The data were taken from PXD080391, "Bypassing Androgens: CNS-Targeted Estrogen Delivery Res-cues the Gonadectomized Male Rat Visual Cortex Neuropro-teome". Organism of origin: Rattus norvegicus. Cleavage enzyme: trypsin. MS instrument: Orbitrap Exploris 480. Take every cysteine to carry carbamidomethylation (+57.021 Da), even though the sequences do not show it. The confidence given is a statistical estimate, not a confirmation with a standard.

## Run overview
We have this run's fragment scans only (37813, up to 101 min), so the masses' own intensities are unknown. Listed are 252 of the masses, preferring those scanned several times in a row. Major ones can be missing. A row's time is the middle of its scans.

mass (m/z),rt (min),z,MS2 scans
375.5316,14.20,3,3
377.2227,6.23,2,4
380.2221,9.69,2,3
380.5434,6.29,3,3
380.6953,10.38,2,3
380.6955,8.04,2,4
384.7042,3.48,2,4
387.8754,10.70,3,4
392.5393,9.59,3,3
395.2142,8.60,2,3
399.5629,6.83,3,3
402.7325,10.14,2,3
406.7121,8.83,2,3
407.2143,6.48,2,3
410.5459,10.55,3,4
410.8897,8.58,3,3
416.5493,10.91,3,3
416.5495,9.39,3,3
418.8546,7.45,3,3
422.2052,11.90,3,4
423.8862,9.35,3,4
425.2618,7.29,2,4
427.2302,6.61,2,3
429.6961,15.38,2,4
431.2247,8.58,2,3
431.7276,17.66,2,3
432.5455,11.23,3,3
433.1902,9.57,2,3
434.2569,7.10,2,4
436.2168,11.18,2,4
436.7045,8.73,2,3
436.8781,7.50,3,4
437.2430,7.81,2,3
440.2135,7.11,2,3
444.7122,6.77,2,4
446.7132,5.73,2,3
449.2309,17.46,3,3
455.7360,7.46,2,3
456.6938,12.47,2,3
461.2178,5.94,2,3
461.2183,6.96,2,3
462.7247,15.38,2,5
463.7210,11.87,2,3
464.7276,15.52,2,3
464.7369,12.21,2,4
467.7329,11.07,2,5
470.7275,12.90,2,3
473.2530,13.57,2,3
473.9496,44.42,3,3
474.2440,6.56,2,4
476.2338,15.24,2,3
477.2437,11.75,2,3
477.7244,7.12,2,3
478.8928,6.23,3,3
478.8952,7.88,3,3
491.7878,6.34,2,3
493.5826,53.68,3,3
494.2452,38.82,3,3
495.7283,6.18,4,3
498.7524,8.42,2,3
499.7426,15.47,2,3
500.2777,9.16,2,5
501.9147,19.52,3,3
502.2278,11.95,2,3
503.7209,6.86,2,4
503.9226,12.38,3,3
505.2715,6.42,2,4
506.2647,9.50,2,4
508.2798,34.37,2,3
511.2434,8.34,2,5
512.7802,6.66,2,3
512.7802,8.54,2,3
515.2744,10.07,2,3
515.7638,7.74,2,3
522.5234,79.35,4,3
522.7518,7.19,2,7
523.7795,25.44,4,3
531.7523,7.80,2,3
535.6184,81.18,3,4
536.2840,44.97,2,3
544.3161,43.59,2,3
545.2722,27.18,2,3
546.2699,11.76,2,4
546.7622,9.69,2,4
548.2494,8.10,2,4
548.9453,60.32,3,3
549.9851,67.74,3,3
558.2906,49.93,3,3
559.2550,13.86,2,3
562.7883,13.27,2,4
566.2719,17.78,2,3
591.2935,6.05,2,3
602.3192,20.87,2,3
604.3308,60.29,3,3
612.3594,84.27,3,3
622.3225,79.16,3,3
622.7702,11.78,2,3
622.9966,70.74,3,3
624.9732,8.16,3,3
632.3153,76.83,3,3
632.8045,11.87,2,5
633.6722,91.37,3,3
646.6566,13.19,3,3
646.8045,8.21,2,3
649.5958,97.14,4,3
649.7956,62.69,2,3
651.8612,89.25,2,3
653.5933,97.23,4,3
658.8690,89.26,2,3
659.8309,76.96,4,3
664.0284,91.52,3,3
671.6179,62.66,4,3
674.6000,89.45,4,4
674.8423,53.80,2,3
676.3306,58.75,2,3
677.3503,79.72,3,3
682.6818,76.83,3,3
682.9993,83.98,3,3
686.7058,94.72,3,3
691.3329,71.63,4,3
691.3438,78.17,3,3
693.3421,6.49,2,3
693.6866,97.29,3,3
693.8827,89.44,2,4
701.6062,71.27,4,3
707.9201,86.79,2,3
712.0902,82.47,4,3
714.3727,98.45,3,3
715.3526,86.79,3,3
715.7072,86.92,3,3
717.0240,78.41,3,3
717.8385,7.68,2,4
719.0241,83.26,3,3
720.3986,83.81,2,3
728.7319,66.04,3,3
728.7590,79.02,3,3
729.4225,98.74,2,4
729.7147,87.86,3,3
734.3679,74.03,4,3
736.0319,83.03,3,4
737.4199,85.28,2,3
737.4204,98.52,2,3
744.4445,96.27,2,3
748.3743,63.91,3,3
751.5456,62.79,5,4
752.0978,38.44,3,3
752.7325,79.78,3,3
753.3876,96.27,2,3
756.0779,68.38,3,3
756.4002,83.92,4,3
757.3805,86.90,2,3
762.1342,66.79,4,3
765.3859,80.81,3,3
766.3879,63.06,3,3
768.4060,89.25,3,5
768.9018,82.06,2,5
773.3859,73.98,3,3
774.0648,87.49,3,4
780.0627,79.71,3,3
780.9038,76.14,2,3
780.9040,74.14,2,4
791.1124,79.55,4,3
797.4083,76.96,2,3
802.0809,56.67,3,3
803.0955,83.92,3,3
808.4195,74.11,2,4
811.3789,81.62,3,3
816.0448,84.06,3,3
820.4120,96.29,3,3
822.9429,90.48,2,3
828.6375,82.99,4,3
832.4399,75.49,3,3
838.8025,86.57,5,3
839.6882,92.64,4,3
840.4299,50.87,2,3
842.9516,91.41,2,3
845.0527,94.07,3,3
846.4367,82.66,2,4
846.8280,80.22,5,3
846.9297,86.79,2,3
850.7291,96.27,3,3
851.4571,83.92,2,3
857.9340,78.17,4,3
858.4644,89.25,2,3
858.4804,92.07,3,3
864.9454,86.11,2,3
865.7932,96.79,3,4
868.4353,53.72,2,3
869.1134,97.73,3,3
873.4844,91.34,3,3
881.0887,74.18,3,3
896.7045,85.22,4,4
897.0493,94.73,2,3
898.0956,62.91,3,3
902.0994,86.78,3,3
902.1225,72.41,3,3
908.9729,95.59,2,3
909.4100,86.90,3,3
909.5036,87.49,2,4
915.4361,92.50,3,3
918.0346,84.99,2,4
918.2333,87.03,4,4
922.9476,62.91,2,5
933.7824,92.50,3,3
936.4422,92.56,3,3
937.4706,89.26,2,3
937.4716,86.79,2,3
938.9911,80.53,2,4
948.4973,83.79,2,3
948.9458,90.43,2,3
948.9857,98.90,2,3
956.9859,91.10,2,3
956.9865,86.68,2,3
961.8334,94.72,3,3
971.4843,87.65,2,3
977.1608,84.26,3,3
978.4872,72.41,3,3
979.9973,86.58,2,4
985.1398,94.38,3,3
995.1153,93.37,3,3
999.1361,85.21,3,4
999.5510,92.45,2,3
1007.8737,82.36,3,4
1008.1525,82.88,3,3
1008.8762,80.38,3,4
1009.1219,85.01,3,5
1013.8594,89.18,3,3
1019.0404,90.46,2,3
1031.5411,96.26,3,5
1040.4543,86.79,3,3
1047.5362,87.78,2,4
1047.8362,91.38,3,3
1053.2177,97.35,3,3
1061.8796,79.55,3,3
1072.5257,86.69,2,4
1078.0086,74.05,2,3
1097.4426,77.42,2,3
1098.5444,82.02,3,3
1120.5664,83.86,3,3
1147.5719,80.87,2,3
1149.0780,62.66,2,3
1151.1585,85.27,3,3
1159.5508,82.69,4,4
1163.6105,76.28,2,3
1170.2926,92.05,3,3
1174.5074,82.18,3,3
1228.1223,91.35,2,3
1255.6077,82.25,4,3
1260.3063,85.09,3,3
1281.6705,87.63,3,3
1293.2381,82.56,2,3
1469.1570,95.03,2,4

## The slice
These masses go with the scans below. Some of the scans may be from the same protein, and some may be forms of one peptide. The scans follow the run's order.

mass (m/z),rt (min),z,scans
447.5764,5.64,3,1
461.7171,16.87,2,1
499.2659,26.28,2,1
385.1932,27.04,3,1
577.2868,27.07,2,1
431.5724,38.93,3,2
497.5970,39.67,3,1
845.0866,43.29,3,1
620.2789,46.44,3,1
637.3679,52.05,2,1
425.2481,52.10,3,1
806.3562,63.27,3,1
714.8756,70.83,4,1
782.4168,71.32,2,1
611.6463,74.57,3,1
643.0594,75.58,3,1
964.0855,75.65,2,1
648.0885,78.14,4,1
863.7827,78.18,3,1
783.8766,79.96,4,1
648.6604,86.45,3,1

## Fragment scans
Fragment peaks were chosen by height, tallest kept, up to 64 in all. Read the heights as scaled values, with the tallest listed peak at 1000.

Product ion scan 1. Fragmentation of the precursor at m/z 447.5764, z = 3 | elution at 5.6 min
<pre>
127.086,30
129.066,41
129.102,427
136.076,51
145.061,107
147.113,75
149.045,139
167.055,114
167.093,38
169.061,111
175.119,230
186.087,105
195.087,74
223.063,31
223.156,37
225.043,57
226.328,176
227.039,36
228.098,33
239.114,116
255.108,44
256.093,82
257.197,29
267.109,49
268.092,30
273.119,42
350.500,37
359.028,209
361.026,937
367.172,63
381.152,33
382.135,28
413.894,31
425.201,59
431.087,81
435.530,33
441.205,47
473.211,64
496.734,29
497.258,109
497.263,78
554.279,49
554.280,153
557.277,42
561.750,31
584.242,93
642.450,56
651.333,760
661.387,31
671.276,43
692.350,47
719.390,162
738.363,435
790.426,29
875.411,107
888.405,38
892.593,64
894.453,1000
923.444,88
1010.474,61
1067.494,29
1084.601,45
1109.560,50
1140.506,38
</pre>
Fragment assignments: 129.102 y1-H2O; 147.113 y1; 239.114 b2; 257.197 y2-H2O; 367.172 b3; 413.894 y10(3+); 661.387 y5; 790.426 y6; 1084.601 y9-H2O
Candidates, best first:
- THQALEEEKKK 0.90
Source protein: Guanylate cyclase soluble subunit alpha-2 (Gucy1a2, Q9WVI4)

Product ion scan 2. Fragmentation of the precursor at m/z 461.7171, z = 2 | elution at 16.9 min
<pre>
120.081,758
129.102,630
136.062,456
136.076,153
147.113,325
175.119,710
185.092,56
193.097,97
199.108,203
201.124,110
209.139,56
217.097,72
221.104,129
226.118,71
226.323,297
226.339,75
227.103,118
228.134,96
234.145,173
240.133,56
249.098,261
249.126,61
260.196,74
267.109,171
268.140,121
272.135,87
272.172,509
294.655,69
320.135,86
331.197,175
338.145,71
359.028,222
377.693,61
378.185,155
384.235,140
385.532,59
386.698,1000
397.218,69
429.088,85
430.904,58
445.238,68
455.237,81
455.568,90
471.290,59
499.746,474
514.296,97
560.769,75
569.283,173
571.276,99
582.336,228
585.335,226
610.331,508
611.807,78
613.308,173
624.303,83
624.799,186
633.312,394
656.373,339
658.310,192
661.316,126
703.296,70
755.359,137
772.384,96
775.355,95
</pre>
Fragment assignments: 120.081 Imm-F; 129.102 y1-H2O; 147.113 y1; 234.145 y2; 331.197 y3; 445.238 y4; 661.316 y6; 775.355 y7
Candidates, best first:
- FNSENPSK 0.90
Source protein: Fetuin-B (Fetub, Q9QX79)
Likely also present: EHAALEPR/2 at m/z 461.74, with 175.119 y1; 267.109 b2; 272.172 y2; 338.145 b3; 514.296 y4; 585.335 y5; 656.373 y6

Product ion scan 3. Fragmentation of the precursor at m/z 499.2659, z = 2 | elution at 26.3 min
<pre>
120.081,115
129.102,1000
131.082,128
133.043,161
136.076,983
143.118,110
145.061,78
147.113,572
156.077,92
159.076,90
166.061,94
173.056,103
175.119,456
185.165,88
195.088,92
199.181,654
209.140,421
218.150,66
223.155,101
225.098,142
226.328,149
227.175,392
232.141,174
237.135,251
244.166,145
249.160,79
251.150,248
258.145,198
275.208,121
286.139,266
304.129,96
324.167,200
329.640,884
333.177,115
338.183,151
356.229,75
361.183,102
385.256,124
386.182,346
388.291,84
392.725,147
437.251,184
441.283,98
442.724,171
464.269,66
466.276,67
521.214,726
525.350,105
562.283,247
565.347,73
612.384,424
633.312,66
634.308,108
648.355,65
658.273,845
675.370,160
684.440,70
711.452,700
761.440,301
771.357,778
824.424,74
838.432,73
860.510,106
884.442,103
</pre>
Fragment assignments: 133.043 Imm-C(cam); 175.119 y1; 199.181 a2; 227.175 b2; 232.141 y2; 329.640 y5(2+); 361.183 y3; 386.182 y6(2+); 442.724 y7(2+); 521.214 y4; 658.273 y5; 771.357 y6; 884.442 y7
Candidates, best first:
- LLLHCEGR 0.99
Source protein: Cell adhesion molecule 3 (Cadm3, Q1WIM3)

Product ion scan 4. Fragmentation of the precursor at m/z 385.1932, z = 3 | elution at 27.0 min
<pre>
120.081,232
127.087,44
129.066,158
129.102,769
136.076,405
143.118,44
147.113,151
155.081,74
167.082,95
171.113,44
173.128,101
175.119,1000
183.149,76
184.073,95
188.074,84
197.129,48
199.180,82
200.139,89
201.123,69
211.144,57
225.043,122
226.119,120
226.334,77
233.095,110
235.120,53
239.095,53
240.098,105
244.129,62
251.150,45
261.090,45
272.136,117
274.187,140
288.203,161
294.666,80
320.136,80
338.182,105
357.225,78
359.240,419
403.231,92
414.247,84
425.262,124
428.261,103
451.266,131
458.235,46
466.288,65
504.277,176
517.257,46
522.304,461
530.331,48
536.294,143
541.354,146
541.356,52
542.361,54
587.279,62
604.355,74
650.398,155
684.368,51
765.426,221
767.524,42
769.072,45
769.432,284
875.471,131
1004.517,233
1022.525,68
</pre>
Fragment assignments: 136.076 Imm-Y; 175.119 y1; 233.095 a2; 261.090 b2; 288.203 y2; 359.240 y3; 522.304 y4; 650.398 y5; 765.426 y6; 875.471 y7-H2O; 1004.517 y8-H2O; 1022.525 y8
Candidates, best first:
- MEQDKYALR 0.99
Source protein: Trifunctional enzyme subunit beta, mitochondrial (Hadhb, Q60587)

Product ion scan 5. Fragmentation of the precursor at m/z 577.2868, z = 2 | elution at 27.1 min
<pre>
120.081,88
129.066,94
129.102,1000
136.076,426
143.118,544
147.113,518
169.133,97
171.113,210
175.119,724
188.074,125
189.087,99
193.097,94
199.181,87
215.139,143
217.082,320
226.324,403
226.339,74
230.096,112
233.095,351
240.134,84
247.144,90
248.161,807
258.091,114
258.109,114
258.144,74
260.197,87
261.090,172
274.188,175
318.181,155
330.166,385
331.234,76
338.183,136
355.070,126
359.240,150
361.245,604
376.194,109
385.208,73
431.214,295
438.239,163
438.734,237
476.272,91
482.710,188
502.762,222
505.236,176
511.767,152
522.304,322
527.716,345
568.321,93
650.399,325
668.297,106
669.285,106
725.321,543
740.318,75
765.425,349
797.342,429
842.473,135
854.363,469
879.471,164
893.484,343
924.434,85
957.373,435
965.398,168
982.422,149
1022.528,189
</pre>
The same neutral mass as scan 4, at another charge and at about the same time. Shared peaks include that scan's b2, y1, y3, y4, y5, y6 and y8.
Fragment assignments: 136.076 Imm-Y; 175.119 y1; 233.095 a2; 261.090 b2; 359.240 y3; 438.239 y7-H2O(2+); 438.734 y7-NH3(2+); 502.762 y8-H2O(2+); 511.767 y8(2+); 522.304 y4; 650.399 y5; 765.425 y6; 893.484 y7; 1022.528 y8
Candidates, best first:
- MEQDKYALR 0.99
Source protein: Trifunctional enzyme subunit beta, mitochondrial (Hadhb, Q60587)

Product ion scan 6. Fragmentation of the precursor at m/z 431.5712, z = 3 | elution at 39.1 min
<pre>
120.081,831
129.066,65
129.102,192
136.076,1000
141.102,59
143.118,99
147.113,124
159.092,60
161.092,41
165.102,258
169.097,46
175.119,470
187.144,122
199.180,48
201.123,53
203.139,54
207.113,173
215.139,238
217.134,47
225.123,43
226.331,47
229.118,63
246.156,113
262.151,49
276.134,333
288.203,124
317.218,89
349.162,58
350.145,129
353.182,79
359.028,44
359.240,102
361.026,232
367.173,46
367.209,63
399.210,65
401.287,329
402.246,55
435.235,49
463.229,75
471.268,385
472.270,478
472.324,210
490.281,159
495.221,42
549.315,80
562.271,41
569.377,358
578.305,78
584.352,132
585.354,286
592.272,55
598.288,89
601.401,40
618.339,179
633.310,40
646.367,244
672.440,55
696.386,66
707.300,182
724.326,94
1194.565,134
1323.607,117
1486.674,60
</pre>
Fragment assignments: 175.119 y1; 288.203 y2; 349.162 b3-H2O; 350.145 b3-NH3; 367.173 b3; 401.287 y3; 463.229 b4-NH3; 472.324 y4; 495.221 int(HIED); 569.377 y5; 592.272 b5-NH3; 707.300 b6-NH3; 724.326 b6
Candidates, best first:
- QTHIEDPALIR 0.99
Source protein: NADH dehydrogenase [ubiquinone] 1 beta subcomplex subunit 4 (Ndufb4, A0A8I5ZPY8)

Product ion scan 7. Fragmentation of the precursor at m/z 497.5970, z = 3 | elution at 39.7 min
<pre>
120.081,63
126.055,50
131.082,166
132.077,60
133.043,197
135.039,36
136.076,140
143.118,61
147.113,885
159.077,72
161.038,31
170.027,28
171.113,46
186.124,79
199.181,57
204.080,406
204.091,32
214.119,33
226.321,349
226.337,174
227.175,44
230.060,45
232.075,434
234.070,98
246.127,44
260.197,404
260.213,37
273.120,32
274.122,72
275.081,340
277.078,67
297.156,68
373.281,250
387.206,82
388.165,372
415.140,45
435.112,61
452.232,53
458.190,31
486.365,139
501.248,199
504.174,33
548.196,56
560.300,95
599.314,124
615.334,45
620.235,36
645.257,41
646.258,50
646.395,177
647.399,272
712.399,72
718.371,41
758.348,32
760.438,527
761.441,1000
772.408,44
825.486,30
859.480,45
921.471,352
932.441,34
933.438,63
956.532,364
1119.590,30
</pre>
Fragment assignments: 120.081 Imm-F; 131.082 a2; 136.076 Imm-Y; 147.113 y1; 159.077 b2; 273.120 b3; 560.300 y9(2+); 859.480 y7; 956.532 y8; 1119.590 y9
Candidates, best first:
- SANVYPNFRPTPK 0.98
Source protein: NADH dehydrogenase [ubiquinone] 1 beta subcomplex subunit 4 (Ndufb4, A0A8I5ZPY8)

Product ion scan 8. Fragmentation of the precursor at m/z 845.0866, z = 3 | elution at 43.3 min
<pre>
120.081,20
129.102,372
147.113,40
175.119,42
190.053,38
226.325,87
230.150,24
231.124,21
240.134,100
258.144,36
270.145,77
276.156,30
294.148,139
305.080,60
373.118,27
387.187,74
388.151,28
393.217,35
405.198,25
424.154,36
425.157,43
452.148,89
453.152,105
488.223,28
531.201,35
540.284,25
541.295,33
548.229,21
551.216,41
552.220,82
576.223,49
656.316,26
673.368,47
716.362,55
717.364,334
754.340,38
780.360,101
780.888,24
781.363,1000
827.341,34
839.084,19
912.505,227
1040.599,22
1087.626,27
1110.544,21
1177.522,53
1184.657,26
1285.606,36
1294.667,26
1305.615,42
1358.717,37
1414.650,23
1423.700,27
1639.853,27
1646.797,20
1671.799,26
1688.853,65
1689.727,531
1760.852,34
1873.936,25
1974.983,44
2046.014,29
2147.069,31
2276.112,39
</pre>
Fragment assignments: 175.119 y1; 230.150 a2; 240.134 b2-H2O; 258.144 b2; 387.187 b3; 716.362 y20(3+); 839.084 precursor-H2O(3+); 912.505 y8; 1040.599 y9; 1184.657 y11; 1358.717 y13; 1646.797 y15; 1760.852 y16; 1873.936 y17; 1974.983 y18; 2046.014 y19; 2147.069 y20; 2276.112 y21
Candidates, best first:
- EKETATLNCQSSGSKPAAQLAWR 0.99
Source protein: Cell adhesion molecule 3 (Cadm3, Q1WIM3)

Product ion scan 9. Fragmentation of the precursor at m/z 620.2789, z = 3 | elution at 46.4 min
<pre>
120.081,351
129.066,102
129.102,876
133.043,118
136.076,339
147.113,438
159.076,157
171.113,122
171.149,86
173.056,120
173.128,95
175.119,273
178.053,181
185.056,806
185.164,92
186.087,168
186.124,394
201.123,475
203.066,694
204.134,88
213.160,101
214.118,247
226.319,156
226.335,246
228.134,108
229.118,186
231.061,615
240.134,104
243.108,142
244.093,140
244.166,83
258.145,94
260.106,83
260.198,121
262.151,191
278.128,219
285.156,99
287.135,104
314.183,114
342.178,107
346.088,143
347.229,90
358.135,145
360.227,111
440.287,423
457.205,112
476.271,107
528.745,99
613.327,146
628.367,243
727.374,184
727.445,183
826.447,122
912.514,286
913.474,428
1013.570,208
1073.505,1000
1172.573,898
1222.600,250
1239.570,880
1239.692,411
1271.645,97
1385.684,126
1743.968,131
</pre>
Fragment assignments: 129.102 y1-H2O; 133.043 Imm-C(cam); 147.113 y1; 203.066 a2; 231.061 b2; 243.108 int(GAN); 244.093 int(DGA); 260.198 y2; 285.156 int(ANV); 342.178 int(GANV); 346.088 b3; 347.229 y3; 358.135 int(DGAN); 476.271 y4; 528.745 y9-NH3(2+); 613.327 y5; 727.374 y6; 826.447 y7; 913.474 y8; 1073.505 y9; 1172.573 y10; 1271.645 y11; 1385.684 y12
Candidates, best first:
- DDDGANVVCSVNHESLK 0.99
Source protein: Cell adhesion molecule 3 (Cadm3, Q1WIM3)

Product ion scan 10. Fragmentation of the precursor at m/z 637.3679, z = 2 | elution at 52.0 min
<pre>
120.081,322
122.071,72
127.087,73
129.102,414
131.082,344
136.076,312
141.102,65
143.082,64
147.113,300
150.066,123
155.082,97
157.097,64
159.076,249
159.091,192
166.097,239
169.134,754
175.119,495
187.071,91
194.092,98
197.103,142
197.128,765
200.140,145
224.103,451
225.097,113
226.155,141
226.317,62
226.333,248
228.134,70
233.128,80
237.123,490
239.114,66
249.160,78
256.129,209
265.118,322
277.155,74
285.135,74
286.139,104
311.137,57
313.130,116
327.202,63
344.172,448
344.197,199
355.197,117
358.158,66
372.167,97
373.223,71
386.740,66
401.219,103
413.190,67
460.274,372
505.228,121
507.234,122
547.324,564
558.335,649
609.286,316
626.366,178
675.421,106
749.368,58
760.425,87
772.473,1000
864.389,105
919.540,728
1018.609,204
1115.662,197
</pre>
Fragment assignments: 120.081 Imm-F; 129.102 y1-H2O; 131.082 a2; 147.113 y1; 159.076 b2; 228.134 a3; 256.129 b3; 327.202 a4; 344.197 int(PVF); 355.197 b4; 373.223 int(FPK); 386.740 y7(2+); 401.219 int(PFGV); 460.274 y8(2+); 547.324 y5; 558.335 y10(2+); 626.366 int(PKPFGV); 675.421 y6; 772.473 y7; 919.540 y8; 1018.609 y9; 1115.662 y10
Candidates, best first:
- SAPVFPKPFGVK 0.99
Source protein: ADP-ribosylhydrolase ARH1 (Adprh, Q02589)

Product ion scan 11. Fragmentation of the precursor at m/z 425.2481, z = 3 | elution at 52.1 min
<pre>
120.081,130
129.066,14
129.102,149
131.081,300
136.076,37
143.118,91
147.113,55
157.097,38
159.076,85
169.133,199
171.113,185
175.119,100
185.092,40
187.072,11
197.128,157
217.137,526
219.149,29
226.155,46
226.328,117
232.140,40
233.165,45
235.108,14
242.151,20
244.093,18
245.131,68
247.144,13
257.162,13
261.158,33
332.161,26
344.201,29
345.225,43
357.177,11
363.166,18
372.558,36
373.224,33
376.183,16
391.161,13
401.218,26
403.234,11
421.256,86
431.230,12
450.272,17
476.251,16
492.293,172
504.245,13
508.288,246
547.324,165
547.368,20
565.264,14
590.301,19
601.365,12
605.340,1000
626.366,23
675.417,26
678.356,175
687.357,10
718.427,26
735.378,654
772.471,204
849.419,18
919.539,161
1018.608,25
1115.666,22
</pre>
The same neutral mass as scan 10, at another charge and at about the same time. Shared peaks include that scan's b2, y1, y5, y6, y7, y8, y9 and y10.
Fragment assignments: 120.081 Imm-F; 129.102 y1-H2O; 131.081 a2; 147.113 y1; 159.076 b2; 372.558 y10(3+); 450.272 y4; 547.324 y5; 675.417 y6; 772.471 y7; 919.539 y8; 1018.608 y9; 1115.666 y10
Candidates, best first:
- SAPVFPKPFGVK 0.99
Source protein: ADP-ribosylhydrolase ARH1 (Adprh, Q02589)
Likely also present: IGADFLGR/2 at m/z 424.73, with 171.113 b2; 175.119 y1; 232.140 y2; 242.151 b3; 345.225 y3; 357.177 b4; 492.293 y4; 504.245 b5; 678.356 y6; 735.378 y7

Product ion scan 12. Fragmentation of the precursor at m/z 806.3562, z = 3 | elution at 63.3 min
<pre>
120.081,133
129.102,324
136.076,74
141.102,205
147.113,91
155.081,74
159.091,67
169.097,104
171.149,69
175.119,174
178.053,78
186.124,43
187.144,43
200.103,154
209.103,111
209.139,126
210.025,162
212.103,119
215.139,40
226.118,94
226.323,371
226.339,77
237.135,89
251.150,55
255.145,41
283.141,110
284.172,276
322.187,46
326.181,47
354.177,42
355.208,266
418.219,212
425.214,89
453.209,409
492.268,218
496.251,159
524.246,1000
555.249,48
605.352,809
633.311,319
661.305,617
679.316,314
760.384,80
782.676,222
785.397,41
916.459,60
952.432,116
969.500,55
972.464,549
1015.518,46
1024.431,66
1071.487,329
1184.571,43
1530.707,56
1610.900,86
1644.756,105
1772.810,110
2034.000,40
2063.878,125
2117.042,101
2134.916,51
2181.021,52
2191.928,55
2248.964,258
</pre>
Fragment assignments: 141.102 a2; 159.091 Imm-W; 169.097 b2; 175.119 y1; 212.103 int(PGG); 226.118 b3; 255.145 a4; 283.141 b4; 326.181 a5; 354.177 b5; 418.219 y3; 555.249 int(PDRAD); 760.384 y6; 782.676 y21(3+); 952.432 y16(2+); 972.464 y8; 1530.707 y13; 1644.756 y14; 1772.810 y15; 2063.878 y17; 2134.916 y18; 2191.928 y19; 2248.964 y20
Candidates, best first:
- APGGACMQNAMQLDPDRADGWR 0.99
Source protein: ADP-ribosylhydrolase ARH1 (Adprh, Q02589)

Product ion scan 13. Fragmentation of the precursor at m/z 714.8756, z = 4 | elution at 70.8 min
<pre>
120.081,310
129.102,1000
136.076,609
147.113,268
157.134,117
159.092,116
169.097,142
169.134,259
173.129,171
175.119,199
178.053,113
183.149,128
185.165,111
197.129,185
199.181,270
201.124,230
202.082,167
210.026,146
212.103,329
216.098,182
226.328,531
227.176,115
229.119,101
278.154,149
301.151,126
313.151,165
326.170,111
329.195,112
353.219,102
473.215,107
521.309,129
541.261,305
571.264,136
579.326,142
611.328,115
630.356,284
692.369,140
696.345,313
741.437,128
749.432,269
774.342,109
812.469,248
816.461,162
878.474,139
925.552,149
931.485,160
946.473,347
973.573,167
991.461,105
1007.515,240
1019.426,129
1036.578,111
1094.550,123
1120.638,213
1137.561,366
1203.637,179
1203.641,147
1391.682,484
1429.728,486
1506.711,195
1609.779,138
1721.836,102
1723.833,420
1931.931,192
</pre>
Fragment assignments: 129.102 y1-H2O; 136.076 Imm-Y; 147.113 y1; 313.151 int(PNT); 326.170 int(LDP); 353.219 int(APLA); 521.309 int(PAPLAA); 541.261 int(PNTLD); 630.356 y5; 696.345 y12(2+); 741.437 b7; 812.469 b8; 816.461 y7; 925.552 b9; 931.485 y8; 1094.550 y9; 1391.682 y12; 1506.711 y13; 1931.931 y17
Candidates, best first:
- YKPAPLAALPNTLDPAEYDVSPETRK 0.90
Source protein: NADH dehydrogenase [ubiquinone] 1 beta subcomplex subunit 4 (Ndufb4, A0A8I5ZPY8)

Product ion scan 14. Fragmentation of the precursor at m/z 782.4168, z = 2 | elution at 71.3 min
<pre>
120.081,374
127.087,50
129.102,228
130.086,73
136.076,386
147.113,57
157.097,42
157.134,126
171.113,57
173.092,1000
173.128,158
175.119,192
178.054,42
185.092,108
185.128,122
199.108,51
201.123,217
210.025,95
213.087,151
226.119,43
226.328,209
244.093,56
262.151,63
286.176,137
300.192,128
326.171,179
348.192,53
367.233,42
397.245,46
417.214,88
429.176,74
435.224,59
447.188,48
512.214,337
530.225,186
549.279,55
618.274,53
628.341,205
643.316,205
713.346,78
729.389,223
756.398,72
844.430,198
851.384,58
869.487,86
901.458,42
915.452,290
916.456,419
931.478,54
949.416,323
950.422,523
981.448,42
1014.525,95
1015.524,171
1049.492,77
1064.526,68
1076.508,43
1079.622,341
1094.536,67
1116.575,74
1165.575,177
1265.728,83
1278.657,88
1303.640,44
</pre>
Fragment assignments: 136.076 Imm-Y; 157.134 a2; 173.092 y2; 185.128 b2; 286.176 y3; 348.192 b3; 417.214 b4-H2O; 435.224 b4; 1064.526 b10; 1165.575 b11; 1278.657 b12
Candidates, best first:
- ALYSLGSKEDTILGP 0.99
Source protein: ADP-ribosylhydrolase ARH1 (Adprh, Q02589)
Likely also present: SIVVSPILIPENQR/2 at m/z 782.96, with 175.119 y1; 201.123 b2; 300.192 b3; 643.316 y5; 756.398 y6; 869.487 y7; 1079.622 y9; 1265.728 y11

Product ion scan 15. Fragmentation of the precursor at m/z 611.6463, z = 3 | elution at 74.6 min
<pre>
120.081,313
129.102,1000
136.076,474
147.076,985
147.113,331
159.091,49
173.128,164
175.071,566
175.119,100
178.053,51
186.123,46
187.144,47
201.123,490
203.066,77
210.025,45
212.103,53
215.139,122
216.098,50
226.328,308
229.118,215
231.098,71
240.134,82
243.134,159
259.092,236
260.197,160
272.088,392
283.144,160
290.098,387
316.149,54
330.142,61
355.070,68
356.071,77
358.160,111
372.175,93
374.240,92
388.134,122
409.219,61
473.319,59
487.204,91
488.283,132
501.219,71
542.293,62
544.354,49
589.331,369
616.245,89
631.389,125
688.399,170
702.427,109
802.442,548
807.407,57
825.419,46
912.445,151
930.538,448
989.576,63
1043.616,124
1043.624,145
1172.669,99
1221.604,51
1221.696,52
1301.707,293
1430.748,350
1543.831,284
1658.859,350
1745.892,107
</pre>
Fragment assignments: 129.102 y1-H2O; 147.076 a2; 147.113 y1; 173.128 int(VT-CO); 175.071 b2; 201.123 int(VT); 203.066 int(SD); 215.139 int(LE-CO); 216.098 int(TN); 229.118 int(DL); 231.098 int(EE-CO); 243.134 int(LE); 259.092 int(EE); 260.197 y2; 272.088 b3-H2O; 290.098 b3; 316.149 int(SDL); 330.142 int(TNN); 358.160 int(DLE); 372.175 int(LEE); 374.240 y3; 388.134 int(EEE); 487.204 int(DLEE); 488.283 y4; 501.219 int(LEEE); 589.331 y5; 688.399 y6; 802.442 y7; 930.538 y8; 1043.624 y9; 1172.669 y10; 1301.707 y11; 1430.748 y12; 1543.831 y13; 1658.859 y14; 1745.892 y15
Candidates, best first:
- SSDLEEELKNVTNNLK 0.99
Source protein: Tropomyosin alpha-4 chain (Tpm4, P09495)

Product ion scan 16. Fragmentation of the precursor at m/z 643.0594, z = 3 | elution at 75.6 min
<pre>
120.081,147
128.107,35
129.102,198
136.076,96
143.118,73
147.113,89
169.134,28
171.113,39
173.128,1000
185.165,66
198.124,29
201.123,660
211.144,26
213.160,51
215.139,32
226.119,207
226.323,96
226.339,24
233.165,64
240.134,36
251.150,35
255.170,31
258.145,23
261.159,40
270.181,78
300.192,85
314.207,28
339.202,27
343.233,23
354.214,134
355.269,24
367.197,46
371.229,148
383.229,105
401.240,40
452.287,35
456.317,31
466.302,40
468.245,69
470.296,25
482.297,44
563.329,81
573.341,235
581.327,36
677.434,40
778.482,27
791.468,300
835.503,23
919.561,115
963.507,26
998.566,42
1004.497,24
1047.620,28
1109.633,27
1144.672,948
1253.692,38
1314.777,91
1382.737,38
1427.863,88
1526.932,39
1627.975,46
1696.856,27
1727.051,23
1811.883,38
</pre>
Fragment assignments: 129.102 y1-H2O; 136.076 Imm-Y; 143.118 int(LG-CO); 147.113 y1; 171.113 int(LG); 173.128 a2; 185.165 int(LV-CO); 198.124 int(PQ-CO); 201.123 b2; 211.144 int(IP); 213.160 int(LV); 215.139 int(IT); 226.119 int(PQ); 270.181 int(VLG); 300.192 b3; 314.207 int(LVT); 339.202 int(IPQ); 354.214 int(PQK); 367.197 y3; 371.229 int(TVLG); 383.229 b4-H2O; 401.240 b4; 468.245 y4; 482.297 b5-H2O; 581.327 y5; 677.434 int(PQKPII); 791.468 y7; 919.561 y8; 1047.620 y9; 1144.672 y10; 1314.777 y12; 1427.863 y13; 1526.932 y14; 1627.975 y15; 1727.051 y16
Candidates, best first:
- SLVTVLGIPQKPIITGYK 0.99
Source protein: Cell adhesion molecule 3 (Cadm3, Q1WIM3)

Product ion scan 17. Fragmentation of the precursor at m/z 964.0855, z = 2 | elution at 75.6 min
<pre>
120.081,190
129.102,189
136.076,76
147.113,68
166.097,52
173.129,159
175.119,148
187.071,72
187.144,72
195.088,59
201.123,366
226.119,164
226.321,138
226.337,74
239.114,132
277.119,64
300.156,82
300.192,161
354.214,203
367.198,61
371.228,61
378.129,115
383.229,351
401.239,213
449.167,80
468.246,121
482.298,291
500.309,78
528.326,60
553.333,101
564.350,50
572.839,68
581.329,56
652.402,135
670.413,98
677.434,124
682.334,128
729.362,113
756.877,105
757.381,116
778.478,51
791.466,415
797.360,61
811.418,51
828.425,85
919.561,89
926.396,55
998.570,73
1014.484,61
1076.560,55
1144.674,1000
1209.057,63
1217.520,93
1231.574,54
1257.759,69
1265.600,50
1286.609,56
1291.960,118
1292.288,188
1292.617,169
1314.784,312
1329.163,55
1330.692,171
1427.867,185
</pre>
The same neutral mass as scan 16, in a different charge state and at about the same time. Shared peaks include that scan's y3, y4, y5, y7, y8, y10, y12 and y13.
Fragment assignments: 129.102 y1-H2O; 136.076 Imm-Y; 147.113 y1; 173.129 a2; 201.123 b2; 226.119 int(PQ); 300.192 b3; 354.214 int(PQK); 367.198 y3; 371.228 int(TVLG); 383.229 b4-H2O; 401.239 b4; 468.246 y4; 482.298 b5-H2O; 500.309 b5; 564.350 int(PQKPI); 572.839 y10(2+); 581.329 y5; 652.402 b7-H2O; 670.413 b7; 677.434 int(PQKPII); 791.466 y7; 919.561 y8; 1144.674 y10; 1257.759 y11; 1314.784 y12; 1427.867 y13
Candidates, best first:
- SLVTVLGIPQKPIITGYK 0.99
Source protein: Cell adhesion molecule 3 (Cadm3, Q1WIM3)

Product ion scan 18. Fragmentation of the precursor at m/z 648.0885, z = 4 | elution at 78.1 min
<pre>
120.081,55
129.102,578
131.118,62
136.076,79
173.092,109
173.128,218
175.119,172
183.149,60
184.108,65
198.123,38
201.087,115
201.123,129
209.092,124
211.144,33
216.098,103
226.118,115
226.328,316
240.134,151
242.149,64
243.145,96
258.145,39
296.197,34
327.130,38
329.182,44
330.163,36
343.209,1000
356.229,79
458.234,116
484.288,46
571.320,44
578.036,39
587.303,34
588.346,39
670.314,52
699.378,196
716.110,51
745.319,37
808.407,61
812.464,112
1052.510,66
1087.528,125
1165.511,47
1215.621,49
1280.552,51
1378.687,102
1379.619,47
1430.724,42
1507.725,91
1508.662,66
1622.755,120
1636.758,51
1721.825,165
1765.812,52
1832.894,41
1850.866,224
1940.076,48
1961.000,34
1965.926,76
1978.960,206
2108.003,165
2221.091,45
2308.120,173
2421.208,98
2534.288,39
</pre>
Fragment assignments: 129.102 y1-H2O; 173.092 a2; 201.087 b2; 356.229 y3-H2O; 571.320 y5-H2O; 1430.724 y12; 1832.894 y16; 1961.000 y17
Candidates, best first:
- AEVSELKSSDLEEELKNVTNNLK 0.60
Source protein: Tropomyosin alpha-4 chain (Tpm4, P09495), if the peptide is right

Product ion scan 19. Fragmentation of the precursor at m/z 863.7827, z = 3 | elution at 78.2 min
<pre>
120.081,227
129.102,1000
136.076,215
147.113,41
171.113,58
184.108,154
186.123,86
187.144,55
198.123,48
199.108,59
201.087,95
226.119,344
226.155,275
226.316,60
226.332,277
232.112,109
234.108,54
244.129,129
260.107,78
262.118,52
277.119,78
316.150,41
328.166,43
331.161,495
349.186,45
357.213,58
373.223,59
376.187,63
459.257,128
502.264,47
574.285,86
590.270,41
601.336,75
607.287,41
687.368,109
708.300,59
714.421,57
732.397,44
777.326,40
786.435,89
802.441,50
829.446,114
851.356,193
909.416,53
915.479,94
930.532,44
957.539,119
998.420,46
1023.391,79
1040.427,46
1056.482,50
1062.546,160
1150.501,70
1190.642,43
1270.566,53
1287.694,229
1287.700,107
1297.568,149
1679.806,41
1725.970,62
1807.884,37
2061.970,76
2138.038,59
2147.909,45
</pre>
Against scan 15, this peptide measures about 756.41 Da heavier. Recurring here: scan 15's y1, y7 and y8.
Fragment assignments: 129.102 y1-H2O; 147.113 y1; 201.087 b2; 357.213 y3-NH3; 802.441 y7; 930.532 y8
Candidates, best first:
- AEVSELKSSDLEEELKNVTNNLK 0.60
Source protein: Tropomyosin alpha-4 chain (Tpm4, P09495), if the peptide is right

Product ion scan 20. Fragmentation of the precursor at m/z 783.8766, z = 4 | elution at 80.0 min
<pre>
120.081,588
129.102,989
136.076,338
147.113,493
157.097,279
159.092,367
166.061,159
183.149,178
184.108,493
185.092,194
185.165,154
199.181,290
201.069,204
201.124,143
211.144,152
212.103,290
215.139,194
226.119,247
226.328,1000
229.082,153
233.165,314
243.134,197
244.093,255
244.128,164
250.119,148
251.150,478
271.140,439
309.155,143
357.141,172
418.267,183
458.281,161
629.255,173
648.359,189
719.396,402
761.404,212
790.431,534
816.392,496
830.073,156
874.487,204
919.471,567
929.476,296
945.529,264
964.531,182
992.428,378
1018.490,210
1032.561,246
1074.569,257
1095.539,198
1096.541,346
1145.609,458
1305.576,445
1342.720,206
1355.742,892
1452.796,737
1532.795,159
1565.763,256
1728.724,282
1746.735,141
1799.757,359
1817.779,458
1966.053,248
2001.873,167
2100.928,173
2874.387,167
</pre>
Fragment assignments: 129.102 y1-H2O; 147.113 y1; 201.124 y2-NH3; 226.119 int(AAT-H2O); 244.128 int(AAT); 251.150 b2; 418.267 y4; 629.255 b5; 648.359 y6; 719.396 y7; 790.431 y8; 919.471 y9; 992.428 b18-H2O(2+); 1032.561 y10; 1728.724 b15-H2O; 1746.735 b15; 1799.757 b16-H2O; 1817.779 b16; 2001.873 b18; 2100.928 b19
Candidates, best first:
- IHSMCPDCPHPVDLSAPSVLEAATESLAK 0.90
Source protein: Fetuin-B (Fetub, Q9QX79)

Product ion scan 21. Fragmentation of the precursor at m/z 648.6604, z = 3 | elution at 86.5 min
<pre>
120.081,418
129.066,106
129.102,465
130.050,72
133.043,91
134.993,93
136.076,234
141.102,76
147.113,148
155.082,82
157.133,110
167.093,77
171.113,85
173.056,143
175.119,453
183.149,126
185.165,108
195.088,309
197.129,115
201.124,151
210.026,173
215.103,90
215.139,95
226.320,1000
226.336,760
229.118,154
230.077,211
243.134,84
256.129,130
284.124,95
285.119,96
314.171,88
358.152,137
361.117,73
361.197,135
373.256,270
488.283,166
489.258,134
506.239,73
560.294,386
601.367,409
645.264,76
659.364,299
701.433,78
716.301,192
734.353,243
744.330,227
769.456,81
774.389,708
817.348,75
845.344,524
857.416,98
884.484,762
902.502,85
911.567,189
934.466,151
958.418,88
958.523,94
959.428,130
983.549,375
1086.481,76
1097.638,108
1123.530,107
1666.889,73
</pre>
Fragment assignments: 175.119 y1; 361.197 y2; 489.258 y3; 560.294 y4; 659.364 y5; 744.330 b7; 774.389 y6; 857.416 b8; 958.523 y8
Candidates, best first:
- QLAQMGDLEAIDVAQWR 0.99
Source protein: ADP-ribosylhydrolase ARH1 (Adprh, Q02589)

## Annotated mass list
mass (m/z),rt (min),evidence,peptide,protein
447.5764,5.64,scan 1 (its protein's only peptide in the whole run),THQALEEEKKK,Gucy1a2 (rests on one peptide)
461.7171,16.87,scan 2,FNSENPSK,Fetub
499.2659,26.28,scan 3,LLLHCEGR,Cadm3
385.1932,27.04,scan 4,MEQDKYALR,Hadhb
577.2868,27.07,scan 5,MEQDKYALR,Hadhb
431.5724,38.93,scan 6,QTHIEDPALIR,Ndufb4
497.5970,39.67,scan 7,SANVYPNFRPTPK,Ndufb4
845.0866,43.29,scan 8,EKETATLNCQSSGSKPAAQLAWR,Cadm3
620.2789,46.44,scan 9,DDDGANVVCSVNHESLK,Cadm3
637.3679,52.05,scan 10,SAPVFPKPFGVK,Adprh
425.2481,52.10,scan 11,SAPVFPKPFGVK,Adprh
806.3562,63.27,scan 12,APGGACMQNAMQLDPDRADGWR,Adprh
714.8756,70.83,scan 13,YKPAPLAALPNTLDPAEYDVSPETRK,Ndufb4
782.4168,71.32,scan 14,ALYSLGSKEDTILGP,Adprh
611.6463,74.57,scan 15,SSDLEEELKNVTNNLK,Tpm4
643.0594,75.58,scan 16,SLVTVLGIPQKPIITGYK,Cadm3
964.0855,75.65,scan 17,SLVTVLGIPQKPIITGYK,Cadm3
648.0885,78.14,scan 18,AEVSELKSSDLEEELKNVTNNLK (uncertain),"Tpm4, if the peptide is right"
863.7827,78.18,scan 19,AEVSELKSSDLEEELKNVTNNLK (uncertain),"Tpm4, if the peptide is right"
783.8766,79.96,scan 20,IHSMCPDCPHPVDLSAPSVLEAATESLAK,Fetub
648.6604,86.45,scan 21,QLAQMGDLEAIDVAQWR,Adprh

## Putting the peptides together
- Scans 2 and 20: 2 peptides of Fetuin-B (Fetub, Q9QX79). These scans cover residues 150-186 of its 378 residues.
- Scans 3, 8, 9, 16 and 17: 4 peptides of Cell adhesion molecule 3 (Cadm3, Q1WIM3). These scans cover residues 120-137, 142-164, 199-215 and 248-255 of its 396 residues.
- Scans 6, 7 and 13: 3 peptides of NADH dehydrogenase [ubiquinone] 1 beta subcomplex subunit 4 (Ndufb4, A0A8I5ZPY8). These scans cover residues 6-31, 57-67 and 73-85 of its 163 residues.
- Scans 10, 11, 12, 14 and 21: 4 peptides of ADP-ribosylhydrolase ARH1 (Adprh, Q02589). These scans cover residues 41-57, 103-124, 246-257 and 348-362 of its 362 residues.